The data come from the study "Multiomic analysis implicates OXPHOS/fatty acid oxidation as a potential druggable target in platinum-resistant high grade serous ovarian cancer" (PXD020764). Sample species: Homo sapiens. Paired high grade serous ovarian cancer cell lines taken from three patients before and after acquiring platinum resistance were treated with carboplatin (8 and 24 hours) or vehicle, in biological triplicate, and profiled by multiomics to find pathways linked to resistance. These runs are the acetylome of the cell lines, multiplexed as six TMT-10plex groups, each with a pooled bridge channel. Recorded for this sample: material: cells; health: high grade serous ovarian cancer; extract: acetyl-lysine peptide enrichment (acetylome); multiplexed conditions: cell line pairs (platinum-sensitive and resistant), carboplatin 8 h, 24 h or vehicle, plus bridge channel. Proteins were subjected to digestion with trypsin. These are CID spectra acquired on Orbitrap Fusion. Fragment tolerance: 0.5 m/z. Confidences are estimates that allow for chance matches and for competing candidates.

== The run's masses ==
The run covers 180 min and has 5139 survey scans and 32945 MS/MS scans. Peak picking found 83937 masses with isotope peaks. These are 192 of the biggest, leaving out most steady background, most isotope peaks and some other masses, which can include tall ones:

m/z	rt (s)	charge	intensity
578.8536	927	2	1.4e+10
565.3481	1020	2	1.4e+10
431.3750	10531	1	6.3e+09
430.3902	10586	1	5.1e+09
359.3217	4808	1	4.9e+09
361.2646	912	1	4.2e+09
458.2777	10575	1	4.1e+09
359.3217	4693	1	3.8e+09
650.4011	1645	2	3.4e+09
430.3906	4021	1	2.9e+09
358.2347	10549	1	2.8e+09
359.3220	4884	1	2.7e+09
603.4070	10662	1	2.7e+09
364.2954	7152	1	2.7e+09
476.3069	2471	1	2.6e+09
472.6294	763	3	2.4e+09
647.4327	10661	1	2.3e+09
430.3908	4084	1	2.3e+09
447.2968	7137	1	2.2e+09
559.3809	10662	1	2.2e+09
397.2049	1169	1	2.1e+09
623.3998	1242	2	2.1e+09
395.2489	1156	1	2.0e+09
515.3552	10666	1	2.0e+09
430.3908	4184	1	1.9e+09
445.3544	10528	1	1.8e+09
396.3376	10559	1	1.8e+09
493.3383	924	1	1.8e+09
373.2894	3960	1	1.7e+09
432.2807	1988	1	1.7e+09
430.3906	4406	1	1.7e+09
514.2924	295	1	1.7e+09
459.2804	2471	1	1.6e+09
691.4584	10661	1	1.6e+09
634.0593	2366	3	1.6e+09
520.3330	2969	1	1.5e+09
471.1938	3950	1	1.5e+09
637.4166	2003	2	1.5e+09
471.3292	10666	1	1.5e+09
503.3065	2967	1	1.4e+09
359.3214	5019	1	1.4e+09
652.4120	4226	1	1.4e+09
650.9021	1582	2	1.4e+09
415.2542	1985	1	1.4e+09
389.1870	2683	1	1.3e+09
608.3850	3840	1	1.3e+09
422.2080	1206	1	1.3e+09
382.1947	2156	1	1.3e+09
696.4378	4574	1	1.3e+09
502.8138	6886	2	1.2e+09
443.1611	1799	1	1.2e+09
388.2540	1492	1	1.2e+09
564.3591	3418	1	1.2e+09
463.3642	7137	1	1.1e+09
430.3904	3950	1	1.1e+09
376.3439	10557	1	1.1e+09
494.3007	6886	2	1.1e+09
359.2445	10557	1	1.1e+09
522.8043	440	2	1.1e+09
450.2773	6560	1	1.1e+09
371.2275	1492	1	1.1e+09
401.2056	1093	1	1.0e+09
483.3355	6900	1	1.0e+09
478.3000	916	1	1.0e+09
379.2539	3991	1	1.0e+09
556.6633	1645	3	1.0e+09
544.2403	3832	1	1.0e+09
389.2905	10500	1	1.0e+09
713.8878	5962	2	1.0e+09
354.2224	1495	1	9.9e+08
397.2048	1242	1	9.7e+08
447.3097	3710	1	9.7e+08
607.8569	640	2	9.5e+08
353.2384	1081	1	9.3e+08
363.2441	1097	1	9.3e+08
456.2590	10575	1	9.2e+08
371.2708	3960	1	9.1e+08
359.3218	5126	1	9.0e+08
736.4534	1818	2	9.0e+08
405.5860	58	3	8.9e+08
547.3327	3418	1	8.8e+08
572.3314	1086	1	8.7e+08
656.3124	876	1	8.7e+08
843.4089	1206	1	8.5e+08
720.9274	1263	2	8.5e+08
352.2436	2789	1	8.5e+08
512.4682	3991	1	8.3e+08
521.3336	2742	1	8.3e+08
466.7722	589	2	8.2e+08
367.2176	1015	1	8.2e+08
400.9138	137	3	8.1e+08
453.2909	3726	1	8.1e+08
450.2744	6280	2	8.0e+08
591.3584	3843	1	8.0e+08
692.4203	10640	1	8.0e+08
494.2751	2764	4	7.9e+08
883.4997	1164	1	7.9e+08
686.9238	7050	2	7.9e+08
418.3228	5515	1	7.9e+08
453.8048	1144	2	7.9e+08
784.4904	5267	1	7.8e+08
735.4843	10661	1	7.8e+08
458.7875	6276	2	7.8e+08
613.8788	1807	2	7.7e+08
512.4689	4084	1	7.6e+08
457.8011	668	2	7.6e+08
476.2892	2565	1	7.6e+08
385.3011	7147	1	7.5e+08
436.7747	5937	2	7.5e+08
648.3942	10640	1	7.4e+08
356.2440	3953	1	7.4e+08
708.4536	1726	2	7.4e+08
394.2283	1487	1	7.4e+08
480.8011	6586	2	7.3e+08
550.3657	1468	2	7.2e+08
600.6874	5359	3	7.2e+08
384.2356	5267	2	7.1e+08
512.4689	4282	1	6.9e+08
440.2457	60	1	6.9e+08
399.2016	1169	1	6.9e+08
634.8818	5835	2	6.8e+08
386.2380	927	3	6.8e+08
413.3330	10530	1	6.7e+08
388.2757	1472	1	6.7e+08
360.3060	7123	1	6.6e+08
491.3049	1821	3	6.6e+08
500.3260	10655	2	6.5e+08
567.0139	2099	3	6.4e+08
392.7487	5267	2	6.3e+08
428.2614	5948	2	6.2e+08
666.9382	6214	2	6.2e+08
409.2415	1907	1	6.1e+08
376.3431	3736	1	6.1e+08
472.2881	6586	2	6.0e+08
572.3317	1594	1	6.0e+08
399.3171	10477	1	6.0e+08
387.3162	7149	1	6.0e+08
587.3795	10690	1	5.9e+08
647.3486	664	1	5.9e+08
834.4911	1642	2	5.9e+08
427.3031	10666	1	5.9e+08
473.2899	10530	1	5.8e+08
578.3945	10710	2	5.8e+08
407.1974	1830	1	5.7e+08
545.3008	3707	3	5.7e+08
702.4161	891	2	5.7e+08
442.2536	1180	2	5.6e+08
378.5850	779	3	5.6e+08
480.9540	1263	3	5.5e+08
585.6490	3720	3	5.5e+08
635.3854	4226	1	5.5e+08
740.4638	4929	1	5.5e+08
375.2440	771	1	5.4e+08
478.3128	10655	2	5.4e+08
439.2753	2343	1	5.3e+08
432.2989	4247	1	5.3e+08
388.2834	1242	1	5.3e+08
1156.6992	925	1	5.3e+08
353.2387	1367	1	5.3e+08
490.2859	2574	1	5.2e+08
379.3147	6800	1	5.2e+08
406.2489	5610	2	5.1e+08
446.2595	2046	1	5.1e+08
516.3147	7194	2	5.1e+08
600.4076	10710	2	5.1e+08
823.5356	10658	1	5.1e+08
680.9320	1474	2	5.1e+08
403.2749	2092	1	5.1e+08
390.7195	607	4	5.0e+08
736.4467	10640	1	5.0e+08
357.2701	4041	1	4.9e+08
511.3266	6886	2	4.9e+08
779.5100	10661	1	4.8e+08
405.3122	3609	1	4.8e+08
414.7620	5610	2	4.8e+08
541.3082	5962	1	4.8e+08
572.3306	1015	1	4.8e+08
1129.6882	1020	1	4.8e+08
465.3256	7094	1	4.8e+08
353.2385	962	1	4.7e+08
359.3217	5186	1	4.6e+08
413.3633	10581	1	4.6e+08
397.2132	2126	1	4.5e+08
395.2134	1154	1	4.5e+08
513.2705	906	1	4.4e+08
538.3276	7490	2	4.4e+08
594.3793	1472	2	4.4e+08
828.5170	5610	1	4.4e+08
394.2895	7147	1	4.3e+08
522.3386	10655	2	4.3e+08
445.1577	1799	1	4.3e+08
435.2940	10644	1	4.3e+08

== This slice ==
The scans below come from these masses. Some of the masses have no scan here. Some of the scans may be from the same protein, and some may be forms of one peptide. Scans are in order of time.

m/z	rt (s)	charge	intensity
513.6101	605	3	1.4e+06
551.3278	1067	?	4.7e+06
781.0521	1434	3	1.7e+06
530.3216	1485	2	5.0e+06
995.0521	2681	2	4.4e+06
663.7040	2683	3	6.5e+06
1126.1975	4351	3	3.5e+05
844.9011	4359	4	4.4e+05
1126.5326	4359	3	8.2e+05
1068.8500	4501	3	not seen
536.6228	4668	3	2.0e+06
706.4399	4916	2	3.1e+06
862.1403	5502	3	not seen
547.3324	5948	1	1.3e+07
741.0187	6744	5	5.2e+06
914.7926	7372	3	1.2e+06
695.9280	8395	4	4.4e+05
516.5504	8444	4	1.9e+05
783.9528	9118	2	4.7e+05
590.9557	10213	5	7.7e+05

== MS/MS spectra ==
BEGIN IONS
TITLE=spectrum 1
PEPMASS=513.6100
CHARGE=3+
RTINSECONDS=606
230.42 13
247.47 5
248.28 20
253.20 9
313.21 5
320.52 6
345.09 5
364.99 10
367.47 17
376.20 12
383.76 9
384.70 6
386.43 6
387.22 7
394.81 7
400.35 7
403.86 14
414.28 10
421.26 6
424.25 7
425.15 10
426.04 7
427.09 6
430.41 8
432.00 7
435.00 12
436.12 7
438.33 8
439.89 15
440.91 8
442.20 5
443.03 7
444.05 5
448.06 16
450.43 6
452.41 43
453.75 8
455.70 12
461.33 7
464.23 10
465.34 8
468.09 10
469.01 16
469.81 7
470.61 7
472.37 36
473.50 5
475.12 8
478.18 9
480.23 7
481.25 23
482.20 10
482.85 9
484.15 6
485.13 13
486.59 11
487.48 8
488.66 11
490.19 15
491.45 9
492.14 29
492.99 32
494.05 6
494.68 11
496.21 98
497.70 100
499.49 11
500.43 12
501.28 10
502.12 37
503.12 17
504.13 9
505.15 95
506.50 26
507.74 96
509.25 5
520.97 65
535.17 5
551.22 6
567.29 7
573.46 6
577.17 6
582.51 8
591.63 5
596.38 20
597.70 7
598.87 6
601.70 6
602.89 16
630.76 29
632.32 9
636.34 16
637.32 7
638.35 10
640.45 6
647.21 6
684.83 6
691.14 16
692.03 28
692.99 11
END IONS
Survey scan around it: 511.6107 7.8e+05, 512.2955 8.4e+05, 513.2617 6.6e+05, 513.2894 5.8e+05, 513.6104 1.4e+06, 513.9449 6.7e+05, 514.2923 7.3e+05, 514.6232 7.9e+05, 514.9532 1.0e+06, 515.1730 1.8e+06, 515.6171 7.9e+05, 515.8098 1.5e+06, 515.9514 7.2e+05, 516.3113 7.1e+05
Interpretation: [TMT6plex]-NHDHK[Acetyl]MEK[TMT6plex] (confidence 0.95)
Source protein: Histone acetyltransferase p300 (EP300, Q09472)
Interpreted peaks:
- 376.20: y1
- 403.86: y4++
- 452.41: b5++
- 472.37: y5++
- 481.25: b2
- 482.20: b2 M+1
- 505.15: y2
- 507.74: parent-H2O+++
- 596.38: b3
- 636.34: y3
- 637.32: y3 M+1

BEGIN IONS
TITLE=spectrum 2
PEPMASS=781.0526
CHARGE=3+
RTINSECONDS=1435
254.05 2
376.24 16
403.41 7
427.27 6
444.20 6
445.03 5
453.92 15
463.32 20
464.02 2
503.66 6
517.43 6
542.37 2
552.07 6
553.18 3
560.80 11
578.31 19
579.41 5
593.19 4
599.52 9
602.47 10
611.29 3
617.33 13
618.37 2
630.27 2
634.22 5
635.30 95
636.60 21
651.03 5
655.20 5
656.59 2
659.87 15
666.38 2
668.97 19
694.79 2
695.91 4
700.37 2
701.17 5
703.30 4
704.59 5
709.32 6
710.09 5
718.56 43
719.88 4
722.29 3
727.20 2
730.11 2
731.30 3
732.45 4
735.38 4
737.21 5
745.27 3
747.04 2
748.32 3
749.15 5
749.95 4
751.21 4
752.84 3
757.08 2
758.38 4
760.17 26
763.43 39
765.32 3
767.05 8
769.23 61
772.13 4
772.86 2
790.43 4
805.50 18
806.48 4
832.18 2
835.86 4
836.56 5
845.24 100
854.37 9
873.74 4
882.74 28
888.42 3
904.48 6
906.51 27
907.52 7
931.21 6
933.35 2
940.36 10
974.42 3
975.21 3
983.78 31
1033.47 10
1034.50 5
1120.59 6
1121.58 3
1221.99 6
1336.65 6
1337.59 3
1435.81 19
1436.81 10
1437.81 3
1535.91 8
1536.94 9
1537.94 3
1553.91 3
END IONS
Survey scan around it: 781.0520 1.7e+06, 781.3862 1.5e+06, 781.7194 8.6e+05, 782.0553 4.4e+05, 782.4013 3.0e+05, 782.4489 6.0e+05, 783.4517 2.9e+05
Interpretation: [TMT6plex]-EENTSNESTDVTK[Acetyl]GDSK[TMT6plex] (confidence 0.99)
Source protein: Histone acetyltransferase p300 (EP300, Q09472)
Interpreted peaks:
- 376.24: y1
- 453.92: y6++
- 463.32: y2
- 560.80: y8++ or b8++
- 578.31: y3
- 579.41: y3 M+1
- 602.47: b9-H2O++ or y9-H2O++
- 617.33: y4-H2O
- 635.30: y4
- 659.87: b10-H2O++
- 668.97: b10++
- 703.30: b4
- 718.56: b11++
- 769.23: b12++
- 790.43: b5
- 805.50: y5
- 806.48: y5 M+1
- 854.37: b13++
- 882.74: b14++
- 904.48: b6
- 906.51: y6
- 907.52: y6 M+1
- 940.36: b15++
- 983.78: b16++
- 1033.47: b7
- 1034.50: b7 M+1
- 1336.65: b10
- 1337.59: b10 M+1
- 1435.81: b11
- 1436.81: b11 M+1

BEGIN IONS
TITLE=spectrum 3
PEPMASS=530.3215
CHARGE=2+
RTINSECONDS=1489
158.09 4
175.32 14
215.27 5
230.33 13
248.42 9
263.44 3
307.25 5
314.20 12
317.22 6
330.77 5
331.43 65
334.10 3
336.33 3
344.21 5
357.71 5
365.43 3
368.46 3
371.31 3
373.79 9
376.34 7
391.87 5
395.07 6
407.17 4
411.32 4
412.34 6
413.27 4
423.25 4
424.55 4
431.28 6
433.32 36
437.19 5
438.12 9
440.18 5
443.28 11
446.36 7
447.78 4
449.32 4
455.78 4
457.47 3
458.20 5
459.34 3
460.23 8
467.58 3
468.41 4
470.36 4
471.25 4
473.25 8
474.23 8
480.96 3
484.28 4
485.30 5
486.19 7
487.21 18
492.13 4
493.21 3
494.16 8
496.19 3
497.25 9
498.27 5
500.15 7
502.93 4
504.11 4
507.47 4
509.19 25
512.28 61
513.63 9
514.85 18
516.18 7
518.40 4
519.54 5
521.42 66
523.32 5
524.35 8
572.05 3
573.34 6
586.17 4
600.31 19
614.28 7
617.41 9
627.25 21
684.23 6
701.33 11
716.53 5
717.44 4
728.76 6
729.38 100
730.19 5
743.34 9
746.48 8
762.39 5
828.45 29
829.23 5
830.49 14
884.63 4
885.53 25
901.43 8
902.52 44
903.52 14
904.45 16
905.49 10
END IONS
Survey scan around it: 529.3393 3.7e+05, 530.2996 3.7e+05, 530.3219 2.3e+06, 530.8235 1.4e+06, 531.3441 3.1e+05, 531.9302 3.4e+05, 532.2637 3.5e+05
Interpretation: [TMT6plex]-SK[Acetyl]LEVGR (confidence 0.98)
Source protein: Protein BUD31 homolog (BUD31, P41223)
Interpreted peaks:
- 158.09: y1-NH3
- 175.32: y1
- 314.20: y3-NH3
- 317.22: b1
- 331.43: y3
- 443.28: y4-NH3 or b6++
- 460.23: y4
- 470.36: b2-NH3
- 487.21: b2
- 521.42: parent-H2O++
- 573.34: y5
- 600.31: b3
- 729.38: b4
- 730.19: b4 M+1
- 743.34: y6
- 828.45: b5
- 885.53: b6

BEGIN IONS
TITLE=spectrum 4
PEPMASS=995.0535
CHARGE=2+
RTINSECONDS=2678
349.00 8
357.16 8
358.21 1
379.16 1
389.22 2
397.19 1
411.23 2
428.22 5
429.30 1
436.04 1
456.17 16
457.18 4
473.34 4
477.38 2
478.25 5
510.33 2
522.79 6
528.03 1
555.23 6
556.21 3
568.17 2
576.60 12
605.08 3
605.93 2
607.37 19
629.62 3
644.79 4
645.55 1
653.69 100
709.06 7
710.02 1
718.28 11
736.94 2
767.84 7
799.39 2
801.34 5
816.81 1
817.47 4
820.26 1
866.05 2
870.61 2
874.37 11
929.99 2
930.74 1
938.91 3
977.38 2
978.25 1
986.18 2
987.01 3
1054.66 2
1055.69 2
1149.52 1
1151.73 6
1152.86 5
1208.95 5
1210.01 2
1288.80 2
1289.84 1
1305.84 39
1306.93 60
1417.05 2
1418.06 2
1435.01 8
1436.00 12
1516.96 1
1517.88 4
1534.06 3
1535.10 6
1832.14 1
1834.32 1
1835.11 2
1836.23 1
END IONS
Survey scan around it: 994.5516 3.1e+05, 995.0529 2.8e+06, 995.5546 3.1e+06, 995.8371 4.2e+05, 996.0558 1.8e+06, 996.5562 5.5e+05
Interpretation: [Acetyl]-AENVVEPGPPSAK[Acetyl]RPK[TMT6plex] (confidence 0.99)
Source protein: Histone acetyltransferase p300 (EP300, Q09472)
Interpreted peaks:
- 357.16: b3
- 428.22: a4
- 456.17: b4
- 457.18: b4 M+1
- 473.34: y2
- 555.23: b5
- 556.21: b5 M+1
- 576.60: y8++
- 605.08: y9++
- 629.62: y3
- 653.69: y10++
- 709.06: y11-H2O++
- 718.28: y11++
- 870.61: y5
- 874.37: y14++
- 1054.66: y7
- 1151.73: y8
- 1305.84: y10
- 1435.01: y11
- 1534.06: y12

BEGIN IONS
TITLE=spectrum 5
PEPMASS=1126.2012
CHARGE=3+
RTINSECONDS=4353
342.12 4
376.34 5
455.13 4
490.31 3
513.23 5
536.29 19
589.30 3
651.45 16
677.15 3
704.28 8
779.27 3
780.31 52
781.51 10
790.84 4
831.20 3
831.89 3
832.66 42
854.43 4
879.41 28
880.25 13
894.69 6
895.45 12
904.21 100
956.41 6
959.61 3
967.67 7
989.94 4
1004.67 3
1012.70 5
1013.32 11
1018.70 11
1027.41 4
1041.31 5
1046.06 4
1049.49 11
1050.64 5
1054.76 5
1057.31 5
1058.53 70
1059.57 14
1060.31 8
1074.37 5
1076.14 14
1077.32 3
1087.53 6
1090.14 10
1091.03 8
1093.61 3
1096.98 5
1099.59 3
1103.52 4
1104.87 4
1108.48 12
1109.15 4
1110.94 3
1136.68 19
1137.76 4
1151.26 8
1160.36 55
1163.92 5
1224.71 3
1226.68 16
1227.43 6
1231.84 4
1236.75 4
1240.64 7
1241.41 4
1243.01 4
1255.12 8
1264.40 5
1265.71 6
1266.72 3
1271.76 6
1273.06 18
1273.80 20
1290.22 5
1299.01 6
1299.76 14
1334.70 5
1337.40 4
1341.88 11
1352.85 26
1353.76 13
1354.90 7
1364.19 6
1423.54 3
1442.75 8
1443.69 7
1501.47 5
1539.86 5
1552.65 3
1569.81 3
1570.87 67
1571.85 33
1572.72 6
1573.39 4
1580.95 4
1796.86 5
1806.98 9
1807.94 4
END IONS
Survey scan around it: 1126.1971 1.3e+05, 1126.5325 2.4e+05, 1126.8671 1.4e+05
Interpretation: [TMT6plex]-MEVDQPEPADTQPEDISESK[Acetyl]VEDC[Carbamidomethyl]K[TMT6plex] (confidence 0.99)
Source protein: Histone acetyltransferase p300 (EP300, Q09472)
Interpreted peaks:
- 376.34: y1
- 490.31: b2
- 536.29: y2
- 589.30: b3
- 651.45: y3
- 704.28: b4
- 780.31: y4
- 832.66: b5
- 879.41: y5
- 880.25: y5 M+1
- 904.21: y13++
- 1013.32: b16++
- 1018.70: y15++
- 1049.49: y6
- 1050.64: y6 M+1
- 1058.53: b7
- 1059.57: b7 M+1
- 1076.14: y16++
- 1136.68: y7
- 1137.76: y7 M+1
- 1151.26: y18-H2O++
- 1160.36: y18++
- 1224.71: y19++
- 1226.68: b9
- 1265.71: y8
- 1266.72: y8 M+1
- 1273.06: y20++
- 1334.70: y9-H2O
- 1337.40: y21++
- 1341.88: b10
- 1352.85: y9
- 1353.76: y9 M+1
- 1442.75: b11
- 1443.69: b11 M+1
- 1501.47: b24++
- 1570.87: b12
- 1571.85: b12 M+1
- 1580.95: y11
- 1796.86: b14
- 1806.98: y13
- 1807.94: y13 M+1

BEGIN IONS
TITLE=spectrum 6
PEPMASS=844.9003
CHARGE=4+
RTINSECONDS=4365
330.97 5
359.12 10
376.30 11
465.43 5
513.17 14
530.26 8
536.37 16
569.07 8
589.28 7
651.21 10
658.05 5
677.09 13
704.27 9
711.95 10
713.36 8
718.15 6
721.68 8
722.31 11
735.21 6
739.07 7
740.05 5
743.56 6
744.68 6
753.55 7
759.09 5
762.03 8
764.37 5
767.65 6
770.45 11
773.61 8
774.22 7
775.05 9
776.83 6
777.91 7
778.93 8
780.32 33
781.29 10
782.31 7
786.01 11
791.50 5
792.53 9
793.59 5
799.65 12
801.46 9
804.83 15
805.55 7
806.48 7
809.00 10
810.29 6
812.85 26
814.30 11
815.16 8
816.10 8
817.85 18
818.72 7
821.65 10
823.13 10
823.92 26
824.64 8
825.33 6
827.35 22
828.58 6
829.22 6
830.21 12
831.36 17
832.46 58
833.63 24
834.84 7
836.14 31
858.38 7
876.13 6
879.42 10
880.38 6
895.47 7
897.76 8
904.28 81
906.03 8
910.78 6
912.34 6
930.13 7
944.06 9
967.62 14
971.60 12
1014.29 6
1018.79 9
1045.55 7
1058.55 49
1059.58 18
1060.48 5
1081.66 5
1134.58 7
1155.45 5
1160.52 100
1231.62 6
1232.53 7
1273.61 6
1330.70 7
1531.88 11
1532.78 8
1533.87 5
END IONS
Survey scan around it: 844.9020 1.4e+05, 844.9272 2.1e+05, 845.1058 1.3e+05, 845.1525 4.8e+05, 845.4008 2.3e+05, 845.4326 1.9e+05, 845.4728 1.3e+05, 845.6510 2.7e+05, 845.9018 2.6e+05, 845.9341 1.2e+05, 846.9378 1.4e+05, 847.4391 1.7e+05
Same neutral mass as scan 5, in a different charge state and at about the same time. Recurring here: that scan's y1, y2, y3, y4, y5, y13++, y15++ and y18++.
Interpretation: [TMT6plex]-MEVDQPEPADTQPEDISESK[Acetyl]VEDC[Carbamidomethyl]K[TMT6plex] (confidence 0.99)
Source protein: Histone acetyltransferase p300 (EP300, Q09472)
Interpreted peaks:
- 376.30: y1
- 536.37: y2
- 589.28: b3
- 651.21: y3
- 677.09: y9++
- 704.27: b4
- 780.32: y4
- 781.29: y4 M+1
- 786.01: b12++
- 814.30: b5-H2O
- 832.46: b5
- 833.63: b5 M+1
- 879.42: y5
- 880.38: y5 M+1
- 904.28: y13++
- 1018.79: y15++
- 1058.55: b7
- 1059.58: b7 M+1
- 1160.52: y18++

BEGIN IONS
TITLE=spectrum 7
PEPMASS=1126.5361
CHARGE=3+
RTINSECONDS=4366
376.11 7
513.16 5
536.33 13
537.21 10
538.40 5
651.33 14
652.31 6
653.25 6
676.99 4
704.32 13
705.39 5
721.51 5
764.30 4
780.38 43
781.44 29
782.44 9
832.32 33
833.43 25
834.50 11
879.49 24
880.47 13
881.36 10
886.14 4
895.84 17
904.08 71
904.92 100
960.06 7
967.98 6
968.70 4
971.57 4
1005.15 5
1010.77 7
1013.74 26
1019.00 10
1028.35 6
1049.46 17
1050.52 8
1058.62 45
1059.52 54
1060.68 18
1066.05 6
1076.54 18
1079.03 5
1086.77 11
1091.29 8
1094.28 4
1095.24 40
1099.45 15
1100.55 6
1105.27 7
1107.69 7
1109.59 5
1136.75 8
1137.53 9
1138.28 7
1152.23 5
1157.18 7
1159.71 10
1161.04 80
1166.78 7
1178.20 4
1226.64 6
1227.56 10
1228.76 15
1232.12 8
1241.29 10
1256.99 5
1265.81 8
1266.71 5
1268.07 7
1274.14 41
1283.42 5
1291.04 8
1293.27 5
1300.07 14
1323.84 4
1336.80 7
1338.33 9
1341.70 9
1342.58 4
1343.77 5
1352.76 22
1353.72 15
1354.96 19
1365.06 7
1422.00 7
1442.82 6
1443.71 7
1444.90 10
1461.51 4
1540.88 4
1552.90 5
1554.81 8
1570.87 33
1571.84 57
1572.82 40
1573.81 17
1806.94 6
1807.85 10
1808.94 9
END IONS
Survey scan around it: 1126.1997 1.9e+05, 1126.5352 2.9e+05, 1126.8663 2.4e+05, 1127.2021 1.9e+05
Interpretation: [TMT6plex]-MEVDQPEPADTQPEDISESK[Acetyl]VEDC[Carbamidomethyl]K[TMT6plex] isolated at M+1 (confidence 0.95)
Source protein: Histone acetyltransferase p300 (EP300, Q09472)
Interpreted peaks:
- 536.33: y2
- 651.33: y3
- 652.31: y3 M+1
- 676.99: y9++
- 704.32: b4
- 705.39: b4 M+1
- 780.38: y4
- 832.32: b5
- 879.49: y5
- 880.47: y5 M+1
- 904.08: y13++
- 967.98: y14++
- 1049.46: y6
- 1050.52: y6 M+1
- 1058.62: b7
- 1136.75: y7
- 1137.53: b8-H2O
- 1226.64: b9
- 1265.81: y8
- 1266.71: y8 M+1
- 1341.70: b10
- 1342.58: b10 M+1
- 1352.76: y9
- 1353.72: y9 M+1
- 1354.96: b22-H2O++
- 1442.82: b11
- 1570.87: b12
- 1806.94: y13

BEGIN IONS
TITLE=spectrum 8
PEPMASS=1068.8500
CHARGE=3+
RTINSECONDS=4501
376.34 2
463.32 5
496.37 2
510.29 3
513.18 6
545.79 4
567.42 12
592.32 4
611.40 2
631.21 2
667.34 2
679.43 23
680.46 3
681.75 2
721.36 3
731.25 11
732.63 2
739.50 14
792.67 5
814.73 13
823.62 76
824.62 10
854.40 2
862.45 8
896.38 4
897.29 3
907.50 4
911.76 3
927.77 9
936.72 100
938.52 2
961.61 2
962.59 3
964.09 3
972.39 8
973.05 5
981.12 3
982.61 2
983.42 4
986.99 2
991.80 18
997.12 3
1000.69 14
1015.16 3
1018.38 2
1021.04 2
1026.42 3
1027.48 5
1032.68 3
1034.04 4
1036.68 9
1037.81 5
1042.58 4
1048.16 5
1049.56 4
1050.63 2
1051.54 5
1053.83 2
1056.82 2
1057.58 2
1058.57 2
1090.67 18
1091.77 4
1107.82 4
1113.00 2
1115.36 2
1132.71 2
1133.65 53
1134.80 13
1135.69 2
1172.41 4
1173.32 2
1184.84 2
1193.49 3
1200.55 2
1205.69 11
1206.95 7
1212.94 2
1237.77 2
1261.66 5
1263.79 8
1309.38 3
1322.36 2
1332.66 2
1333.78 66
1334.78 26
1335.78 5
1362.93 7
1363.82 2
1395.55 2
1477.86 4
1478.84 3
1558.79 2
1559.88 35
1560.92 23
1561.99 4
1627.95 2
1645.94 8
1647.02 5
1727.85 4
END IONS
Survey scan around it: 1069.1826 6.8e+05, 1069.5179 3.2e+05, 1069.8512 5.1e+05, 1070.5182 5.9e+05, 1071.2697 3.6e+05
Interpretation: [TMT6plex]-MEAK[Acetyl]MEVDQPEPADTQPEDISESK[TMT6plex] (confidence 0.99)
Source protein: Histone acetyltransferase p300 (EP300, Q09472)
Interpreted peaks:
- 376.34: y1
- 496.37: b6++
- 567.42: y8++
- 679.43: y4
- 680.46: y4 M+1
- 739.50: y11++
- 792.67: y5
- 814.73: y13-H2O++
- 823.62: y13++
- 927.77: y15-H2O++
- 936.72: y15++
- 972.39: b15++
- 991.80: y16-H2O++ or b6
- 1000.69: y16++
- 1036.68: y7
- 1037.81: y7 M+1
- 1090.67: b7
- 1091.77: b7 M+1
- 1107.82: y18++
- 1133.65: y8
- 1134.80: y8 M+1
- 1172.41: y19++
- 1205.69: b8
- 1263.79: b20++
- 1333.78: b9
- 1334.78: b9 M+1
- 1477.86: y11
- 1478.84: y11 M+1
- 1559.88: b11
- 1560.92: b11 M+1
- 1627.95: y13-H2O
- 1645.94: y13
- 1647.02: y13 M+1
- 1727.85: b13

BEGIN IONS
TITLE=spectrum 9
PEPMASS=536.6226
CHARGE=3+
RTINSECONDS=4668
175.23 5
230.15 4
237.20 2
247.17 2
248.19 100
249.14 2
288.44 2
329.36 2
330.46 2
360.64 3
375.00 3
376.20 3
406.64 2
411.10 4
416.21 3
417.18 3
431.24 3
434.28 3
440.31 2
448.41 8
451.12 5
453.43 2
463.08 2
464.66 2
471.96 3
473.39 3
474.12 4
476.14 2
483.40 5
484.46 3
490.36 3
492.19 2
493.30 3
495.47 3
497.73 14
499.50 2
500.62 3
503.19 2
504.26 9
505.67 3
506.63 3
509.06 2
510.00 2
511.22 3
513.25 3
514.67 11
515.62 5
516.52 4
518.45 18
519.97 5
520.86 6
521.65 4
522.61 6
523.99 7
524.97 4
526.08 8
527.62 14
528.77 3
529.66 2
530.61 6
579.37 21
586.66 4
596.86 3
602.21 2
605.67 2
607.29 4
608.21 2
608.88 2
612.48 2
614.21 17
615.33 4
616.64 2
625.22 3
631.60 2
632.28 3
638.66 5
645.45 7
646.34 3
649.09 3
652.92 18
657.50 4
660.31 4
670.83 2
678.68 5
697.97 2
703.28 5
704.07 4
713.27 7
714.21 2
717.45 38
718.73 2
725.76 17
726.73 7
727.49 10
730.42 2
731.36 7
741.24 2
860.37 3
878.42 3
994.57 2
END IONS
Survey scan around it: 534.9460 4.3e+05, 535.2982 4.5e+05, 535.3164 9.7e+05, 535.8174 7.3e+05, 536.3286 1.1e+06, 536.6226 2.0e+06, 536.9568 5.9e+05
Interpretation: [TMT6plex]-SRGFAFVYFER (confidence 0.99)
Source protein: Transformer-2 protein homolog alpha (TRA2A, Q13595)
Interpreted peaks:
- 448.41: b6++
- 451.12: y3
- 473.39: b2
- 497.73: b7++
- 579.37: b8++
- 614.21: y4
- 615.33: y4 M+1
- 652.92: b9++
- 713.27: y5
- 714.21: y5 M+1
- 717.45: b10++
- 860.37: y6
- 994.57: b7

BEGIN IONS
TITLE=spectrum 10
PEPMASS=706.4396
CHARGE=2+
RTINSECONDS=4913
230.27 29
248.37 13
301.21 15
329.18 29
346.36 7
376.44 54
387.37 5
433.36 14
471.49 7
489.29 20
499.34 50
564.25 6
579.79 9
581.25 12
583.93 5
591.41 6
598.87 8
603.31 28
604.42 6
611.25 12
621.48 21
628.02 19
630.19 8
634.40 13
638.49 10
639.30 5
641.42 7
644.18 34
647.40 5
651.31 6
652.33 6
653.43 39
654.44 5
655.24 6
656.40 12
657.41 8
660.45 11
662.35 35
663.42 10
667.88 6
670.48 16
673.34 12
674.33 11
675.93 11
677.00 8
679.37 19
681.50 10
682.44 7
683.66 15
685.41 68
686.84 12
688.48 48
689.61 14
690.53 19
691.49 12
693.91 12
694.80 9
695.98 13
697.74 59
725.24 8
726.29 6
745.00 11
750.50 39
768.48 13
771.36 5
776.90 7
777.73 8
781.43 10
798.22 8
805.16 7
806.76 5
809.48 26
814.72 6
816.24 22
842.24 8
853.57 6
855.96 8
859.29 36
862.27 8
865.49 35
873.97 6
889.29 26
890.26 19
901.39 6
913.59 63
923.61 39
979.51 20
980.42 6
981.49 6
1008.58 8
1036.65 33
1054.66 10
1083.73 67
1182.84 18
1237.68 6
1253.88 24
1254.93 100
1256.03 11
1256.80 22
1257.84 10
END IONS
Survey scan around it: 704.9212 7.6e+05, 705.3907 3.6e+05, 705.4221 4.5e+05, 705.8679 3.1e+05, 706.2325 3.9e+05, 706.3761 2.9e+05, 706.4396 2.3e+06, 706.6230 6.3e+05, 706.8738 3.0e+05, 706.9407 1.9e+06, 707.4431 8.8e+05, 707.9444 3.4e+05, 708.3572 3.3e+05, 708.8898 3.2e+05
Interpretation: [TMT6plex]-VK[Acetyl]YFNIK[TMT6plex] (confidence 0.99)
Source protein: Thioredoxin reductase 2, mitochondrial (TXNRD2, Q9NNW7)
Interpreted peaks:
- 301.21: a1
- 329.18: b1
- 376.44: y1
- 489.29: y2
- 499.34: b2
- 603.31: y3
- 604.42: y3 M+1
- 634.40: a3
- 662.35: b3
- 663.42: b3 M+1
- 697.74: parent-H2O++
- 750.50: y4
- 809.48: b4
- 913.59: y5
- 923.61: b5
- 1008.58: a6
- 1036.65: b6
- 1083.73: y6

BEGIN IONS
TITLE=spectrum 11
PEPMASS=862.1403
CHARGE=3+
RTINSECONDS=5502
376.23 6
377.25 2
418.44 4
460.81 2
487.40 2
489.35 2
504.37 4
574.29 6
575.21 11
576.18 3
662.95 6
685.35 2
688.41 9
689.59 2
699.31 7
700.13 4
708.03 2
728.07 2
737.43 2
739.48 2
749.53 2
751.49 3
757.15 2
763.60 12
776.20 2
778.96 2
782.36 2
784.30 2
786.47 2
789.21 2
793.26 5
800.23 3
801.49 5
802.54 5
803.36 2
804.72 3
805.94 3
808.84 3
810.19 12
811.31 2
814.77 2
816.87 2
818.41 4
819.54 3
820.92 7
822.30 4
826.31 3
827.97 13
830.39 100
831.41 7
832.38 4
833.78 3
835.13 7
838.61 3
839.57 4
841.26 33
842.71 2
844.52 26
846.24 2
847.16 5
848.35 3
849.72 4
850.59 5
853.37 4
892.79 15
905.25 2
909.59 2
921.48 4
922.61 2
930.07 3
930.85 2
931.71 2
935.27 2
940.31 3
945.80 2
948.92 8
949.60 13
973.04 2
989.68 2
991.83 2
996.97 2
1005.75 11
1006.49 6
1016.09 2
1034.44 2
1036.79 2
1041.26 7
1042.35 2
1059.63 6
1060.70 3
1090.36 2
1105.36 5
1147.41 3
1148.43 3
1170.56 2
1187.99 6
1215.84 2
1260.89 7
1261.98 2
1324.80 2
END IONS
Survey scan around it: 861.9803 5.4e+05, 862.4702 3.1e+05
Interpretation: [TMT6plex]-SGK[Acetyl]MNMNILHQEELIAQK[TMT6plex] (confidence 0.99)
Source protein: SURP and G-patch domain-containing protein 1 (SUGP1, Q8IWZ8)
Interpreted peaks:
- 376.23: y1
- 504.37: y2
- 575.21: y3
- 576.18: y3 M+1
- 662.95: y9++
- 688.41: y4
- 689.59: y4 M+1
- 763.60: b11++
- 801.49: y5
- 827.97: b12++
- 892.79: b13++
- 948.92: b14++
- 1005.75: b15++
- 1034.44: b7
- 1059.63: y7
- 1060.70: y7 M+1

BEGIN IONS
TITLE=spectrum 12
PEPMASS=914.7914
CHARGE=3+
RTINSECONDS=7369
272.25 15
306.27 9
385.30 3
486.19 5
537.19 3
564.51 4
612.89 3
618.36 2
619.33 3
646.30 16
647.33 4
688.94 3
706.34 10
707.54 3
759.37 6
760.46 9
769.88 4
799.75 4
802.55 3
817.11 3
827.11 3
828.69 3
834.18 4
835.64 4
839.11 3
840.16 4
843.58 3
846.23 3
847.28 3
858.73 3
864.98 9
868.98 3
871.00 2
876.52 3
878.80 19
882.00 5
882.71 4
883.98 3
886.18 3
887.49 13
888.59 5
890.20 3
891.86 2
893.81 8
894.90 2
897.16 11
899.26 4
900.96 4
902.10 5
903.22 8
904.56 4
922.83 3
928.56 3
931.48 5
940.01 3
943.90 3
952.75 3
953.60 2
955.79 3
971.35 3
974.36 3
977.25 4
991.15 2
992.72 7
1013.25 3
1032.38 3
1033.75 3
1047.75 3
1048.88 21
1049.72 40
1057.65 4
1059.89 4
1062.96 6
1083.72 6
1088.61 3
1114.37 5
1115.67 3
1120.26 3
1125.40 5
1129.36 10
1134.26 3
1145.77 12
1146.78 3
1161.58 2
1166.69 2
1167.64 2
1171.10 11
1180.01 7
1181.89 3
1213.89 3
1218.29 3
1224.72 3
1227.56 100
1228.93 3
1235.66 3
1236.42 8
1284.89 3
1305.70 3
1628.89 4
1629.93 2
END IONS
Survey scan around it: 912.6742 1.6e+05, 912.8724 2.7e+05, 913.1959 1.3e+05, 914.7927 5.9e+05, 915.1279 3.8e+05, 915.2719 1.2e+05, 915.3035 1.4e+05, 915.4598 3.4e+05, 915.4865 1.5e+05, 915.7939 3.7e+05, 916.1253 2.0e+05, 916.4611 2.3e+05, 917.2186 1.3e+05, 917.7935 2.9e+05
Interpretation: [TMT6plex]-LEFSPQTLC[Carbamidomethyl]C[Carbamidomethyl]YGK[Acetyl]QLC[Carbamidomethyl]TIPR (confidence 0.99)
Source protein: Histone acetyltransferase p300 (EP300, Q09472)
Interpreted peaks:
- 272.25: y2
- 385.30: y3
- 486.19: y4
- 619.33: b3
- 646.30: y5
- 647.33: y5 M+1
- 706.34: b4
- 707.54: b4 M+1
- 759.37: y6
- 887.49: y7
- 888.59: y7 M+1
- 928.56: b13++
- 931.48: b6
- 1048.88: b15++
- 1057.65: y8
- 1129.36: b16++
- 1145.77: b8
- 1146.78: b8 M+1
- 1227.56: b18-H2O++ or b18-NH3++
- 1236.42: b18++
- 1305.70: b9

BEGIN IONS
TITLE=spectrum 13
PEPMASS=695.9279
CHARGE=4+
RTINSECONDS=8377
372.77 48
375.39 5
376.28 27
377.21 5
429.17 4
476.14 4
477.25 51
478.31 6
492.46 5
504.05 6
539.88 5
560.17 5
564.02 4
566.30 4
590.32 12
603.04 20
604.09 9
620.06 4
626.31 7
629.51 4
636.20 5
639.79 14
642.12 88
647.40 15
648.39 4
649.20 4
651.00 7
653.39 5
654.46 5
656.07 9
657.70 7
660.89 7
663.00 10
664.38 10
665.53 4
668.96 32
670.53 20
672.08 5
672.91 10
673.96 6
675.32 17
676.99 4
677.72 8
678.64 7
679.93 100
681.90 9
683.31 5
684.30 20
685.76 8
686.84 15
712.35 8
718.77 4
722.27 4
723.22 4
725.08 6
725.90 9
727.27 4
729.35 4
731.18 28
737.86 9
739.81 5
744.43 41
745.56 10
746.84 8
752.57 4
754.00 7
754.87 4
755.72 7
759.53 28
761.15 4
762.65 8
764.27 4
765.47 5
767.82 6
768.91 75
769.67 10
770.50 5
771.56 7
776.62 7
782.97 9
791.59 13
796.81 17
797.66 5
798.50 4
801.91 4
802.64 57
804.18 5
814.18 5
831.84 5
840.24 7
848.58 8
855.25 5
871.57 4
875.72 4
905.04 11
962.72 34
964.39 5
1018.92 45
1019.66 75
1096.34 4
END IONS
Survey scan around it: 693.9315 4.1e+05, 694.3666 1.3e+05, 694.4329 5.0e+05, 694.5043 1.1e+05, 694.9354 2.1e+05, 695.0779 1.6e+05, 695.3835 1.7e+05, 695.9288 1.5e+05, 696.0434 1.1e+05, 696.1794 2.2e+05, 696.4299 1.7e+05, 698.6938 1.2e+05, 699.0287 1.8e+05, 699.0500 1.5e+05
Interpretation: no confident match

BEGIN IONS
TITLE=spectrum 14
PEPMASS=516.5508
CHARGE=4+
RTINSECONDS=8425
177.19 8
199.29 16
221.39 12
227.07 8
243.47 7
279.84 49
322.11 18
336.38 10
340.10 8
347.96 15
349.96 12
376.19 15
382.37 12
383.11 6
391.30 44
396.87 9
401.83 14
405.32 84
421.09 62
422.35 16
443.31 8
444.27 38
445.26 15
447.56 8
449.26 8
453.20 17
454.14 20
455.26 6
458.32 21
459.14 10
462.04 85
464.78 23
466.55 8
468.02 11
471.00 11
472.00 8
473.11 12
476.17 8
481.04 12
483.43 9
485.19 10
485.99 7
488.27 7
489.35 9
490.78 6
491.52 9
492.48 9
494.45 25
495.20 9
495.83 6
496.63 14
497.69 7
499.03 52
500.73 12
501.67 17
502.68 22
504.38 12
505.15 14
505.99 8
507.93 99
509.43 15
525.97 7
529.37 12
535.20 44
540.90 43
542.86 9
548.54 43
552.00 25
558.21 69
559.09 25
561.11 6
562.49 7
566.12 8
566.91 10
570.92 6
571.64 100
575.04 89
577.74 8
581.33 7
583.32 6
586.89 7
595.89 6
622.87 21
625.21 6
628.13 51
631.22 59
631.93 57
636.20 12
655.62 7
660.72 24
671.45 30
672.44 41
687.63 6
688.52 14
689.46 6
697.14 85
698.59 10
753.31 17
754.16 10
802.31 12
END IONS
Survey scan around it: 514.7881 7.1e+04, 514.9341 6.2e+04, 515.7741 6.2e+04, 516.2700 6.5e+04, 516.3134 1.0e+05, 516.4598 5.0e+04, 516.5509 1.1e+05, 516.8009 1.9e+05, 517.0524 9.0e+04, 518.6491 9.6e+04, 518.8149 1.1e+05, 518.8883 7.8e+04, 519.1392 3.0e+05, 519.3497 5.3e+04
Interpretation: [TMT6plex]-VDNNHLLLLMIHVFR (confidence 0.99)
Source protein: Pleckstrin homology domain-containing family M member 2 (PLEKHM2, Q8IWE5)
Interpreted peaks:
- 279.84: y4++ or b3++
- 322.11: y2
- 405.32: b5++
- 421.09: y3
- 444.27: b2
- 445.26: b2 M+1
- 458.32: y7++
- 462.04: b6++
- 540.90: y13+++
- 548.54: b12+++
- 558.21: y4 or b3
- 571.64: y9++
- 575.04: b8++
- 628.13: y10++
- 631.22: b9++
- 671.45: y5
- 672.44: b4
- 697.14: b10++
- 753.31: y12++ or b11++
- 802.31: y6

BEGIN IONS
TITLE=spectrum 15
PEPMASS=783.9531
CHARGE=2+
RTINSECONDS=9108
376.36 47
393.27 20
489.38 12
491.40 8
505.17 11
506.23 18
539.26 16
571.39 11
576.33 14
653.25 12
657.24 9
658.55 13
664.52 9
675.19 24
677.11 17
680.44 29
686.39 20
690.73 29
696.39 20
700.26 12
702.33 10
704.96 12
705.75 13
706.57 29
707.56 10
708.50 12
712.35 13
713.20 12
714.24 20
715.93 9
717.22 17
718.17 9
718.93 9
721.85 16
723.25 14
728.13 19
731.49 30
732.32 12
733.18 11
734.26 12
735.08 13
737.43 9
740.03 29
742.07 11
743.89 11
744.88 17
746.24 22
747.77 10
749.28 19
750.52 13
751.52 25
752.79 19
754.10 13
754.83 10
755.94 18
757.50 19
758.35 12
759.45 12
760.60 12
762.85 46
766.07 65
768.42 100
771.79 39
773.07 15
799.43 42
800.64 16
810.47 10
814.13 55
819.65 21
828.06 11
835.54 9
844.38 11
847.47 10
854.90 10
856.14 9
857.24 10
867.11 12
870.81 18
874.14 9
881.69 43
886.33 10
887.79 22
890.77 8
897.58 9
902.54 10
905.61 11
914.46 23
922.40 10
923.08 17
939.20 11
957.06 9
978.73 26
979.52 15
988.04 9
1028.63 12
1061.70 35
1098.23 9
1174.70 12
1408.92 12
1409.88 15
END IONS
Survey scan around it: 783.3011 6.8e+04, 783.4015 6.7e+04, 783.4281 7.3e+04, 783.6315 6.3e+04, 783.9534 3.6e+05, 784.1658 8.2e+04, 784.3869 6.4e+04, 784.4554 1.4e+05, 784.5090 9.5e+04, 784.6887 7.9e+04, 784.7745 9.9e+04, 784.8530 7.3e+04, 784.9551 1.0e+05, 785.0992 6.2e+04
Interpretation: [TMT6plex]-YIFDLFYK[TMT6plex] (confidence 0.99)
Source protein: Protein BUD31 homolog (BUD31, P41223)
Interpreted peaks:
- 376.36: y1
- 393.27: b1
- 506.23: b2
- 539.26: y2
- 653.25: b3
- 686.39: y3
- 768.42: b4
- 799.43: y4
- 881.69: b5
- 914.46: y5
- 1028.63: b6
- 1061.70: y6
- 1174.70: y7

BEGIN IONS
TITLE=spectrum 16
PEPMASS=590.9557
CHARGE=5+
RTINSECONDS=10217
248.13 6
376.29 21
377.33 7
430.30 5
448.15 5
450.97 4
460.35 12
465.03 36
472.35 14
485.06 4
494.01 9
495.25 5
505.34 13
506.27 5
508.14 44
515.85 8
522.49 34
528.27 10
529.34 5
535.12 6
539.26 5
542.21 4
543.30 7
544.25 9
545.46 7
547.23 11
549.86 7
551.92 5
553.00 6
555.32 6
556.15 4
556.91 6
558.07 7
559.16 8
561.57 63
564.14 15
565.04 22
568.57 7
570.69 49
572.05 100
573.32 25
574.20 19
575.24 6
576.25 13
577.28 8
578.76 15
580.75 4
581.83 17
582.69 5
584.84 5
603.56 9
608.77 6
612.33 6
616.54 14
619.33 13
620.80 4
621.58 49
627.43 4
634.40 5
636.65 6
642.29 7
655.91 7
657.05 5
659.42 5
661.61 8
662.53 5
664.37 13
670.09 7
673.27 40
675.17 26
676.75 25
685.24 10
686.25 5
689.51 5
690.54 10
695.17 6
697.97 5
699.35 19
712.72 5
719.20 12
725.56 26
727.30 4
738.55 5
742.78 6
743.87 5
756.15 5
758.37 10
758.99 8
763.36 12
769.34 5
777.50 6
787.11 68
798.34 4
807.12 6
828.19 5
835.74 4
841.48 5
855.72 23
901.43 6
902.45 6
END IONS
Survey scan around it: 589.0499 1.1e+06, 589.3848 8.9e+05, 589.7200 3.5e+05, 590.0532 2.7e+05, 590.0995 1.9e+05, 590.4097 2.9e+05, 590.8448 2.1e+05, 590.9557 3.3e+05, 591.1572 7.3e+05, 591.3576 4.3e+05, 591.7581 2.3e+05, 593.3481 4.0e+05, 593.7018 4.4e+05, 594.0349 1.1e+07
Interpretation: unassigned

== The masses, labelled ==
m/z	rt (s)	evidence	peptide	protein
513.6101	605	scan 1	[TMT6plex]-NHDHK[Acetyl]MEK[TMT6plex]	EP300
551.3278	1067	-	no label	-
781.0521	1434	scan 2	[TMT6plex]-EENTSNESTDVTK[Acetyl]GDSK[TMT6plex]	EP300
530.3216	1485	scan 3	[TMT6plex]-SK[Acetyl]LEVGR	BUD31
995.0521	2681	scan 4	[Acetyl]-AENVVEPGPPSAK[Acetyl]RPK[TMT6plex]	EP300
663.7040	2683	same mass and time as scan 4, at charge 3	[Acetyl]-AENVVEPGPPSAK[Acetyl]RPK[TMT6plex]	EP300
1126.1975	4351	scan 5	[TMT6plex]-MEVDQPEPADTQPEDISESK[Acetyl]VEDC[Carbamidomethyl]K[TMT6plex]	EP300
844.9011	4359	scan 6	[TMT6plex]-MEVDQPEPADTQPEDISESK[Acetyl]VEDC[Carbamidomethyl]K[TMT6plex]	EP300
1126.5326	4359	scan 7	[TMT6plex]-MEVDQPEPADTQPEDISESK[Acetyl]VEDC[Carbamidomethyl]K[TMT6plex] isolated at M+1	EP300
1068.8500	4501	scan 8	[TMT6plex]-MEAK[Acetyl]MEVDQPEPADTQPEDISESK[TMT6plex]	EP300
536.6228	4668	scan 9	[TMT6plex]-SRGFAFVYFER	TRA2A
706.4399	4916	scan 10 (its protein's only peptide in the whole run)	[TMT6plex]-VK[Acetyl]YFNIK[TMT6plex]	TXNRD2 (rests on one peptide)
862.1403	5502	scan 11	[TMT6plex]-SGK[Acetyl]MNMNILHQEELIAQK[TMT6plex]	SUGP1
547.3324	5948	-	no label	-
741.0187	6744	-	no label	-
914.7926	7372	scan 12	[TMT6plex]-LEFSPQTLC[Carbamidomethyl]C[Carbamidomethyl]YGK[Acetyl]QLC[Carbamidomethyl]TIPR	EP300
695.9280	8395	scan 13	no label	-
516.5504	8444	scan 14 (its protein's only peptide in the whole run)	[TMT6plex]-VDNNHLLLLMIHVFR	PLEKHM2 (rests on one peptide)
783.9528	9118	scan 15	[TMT6plex]-YIFDLFYK[TMT6plex]	BUD31
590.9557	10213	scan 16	no label	-

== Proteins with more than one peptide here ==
- Scans 1, 2, 4, 5, 6, 7, 8 and 12: 6 peptides of Histone acetyltransferase p300 (EP300, Q09472). These scans cover residues 2-17, 978-1006, 1168-1187, 1530-1546 and 1700-1707 of its 2414 residues.
- Scans 3 and 15: 2 peptides of Protein BUD31 homolog (BUD31, P41223). These scans cover residues 59-66 and 124-130 of its 144 residues.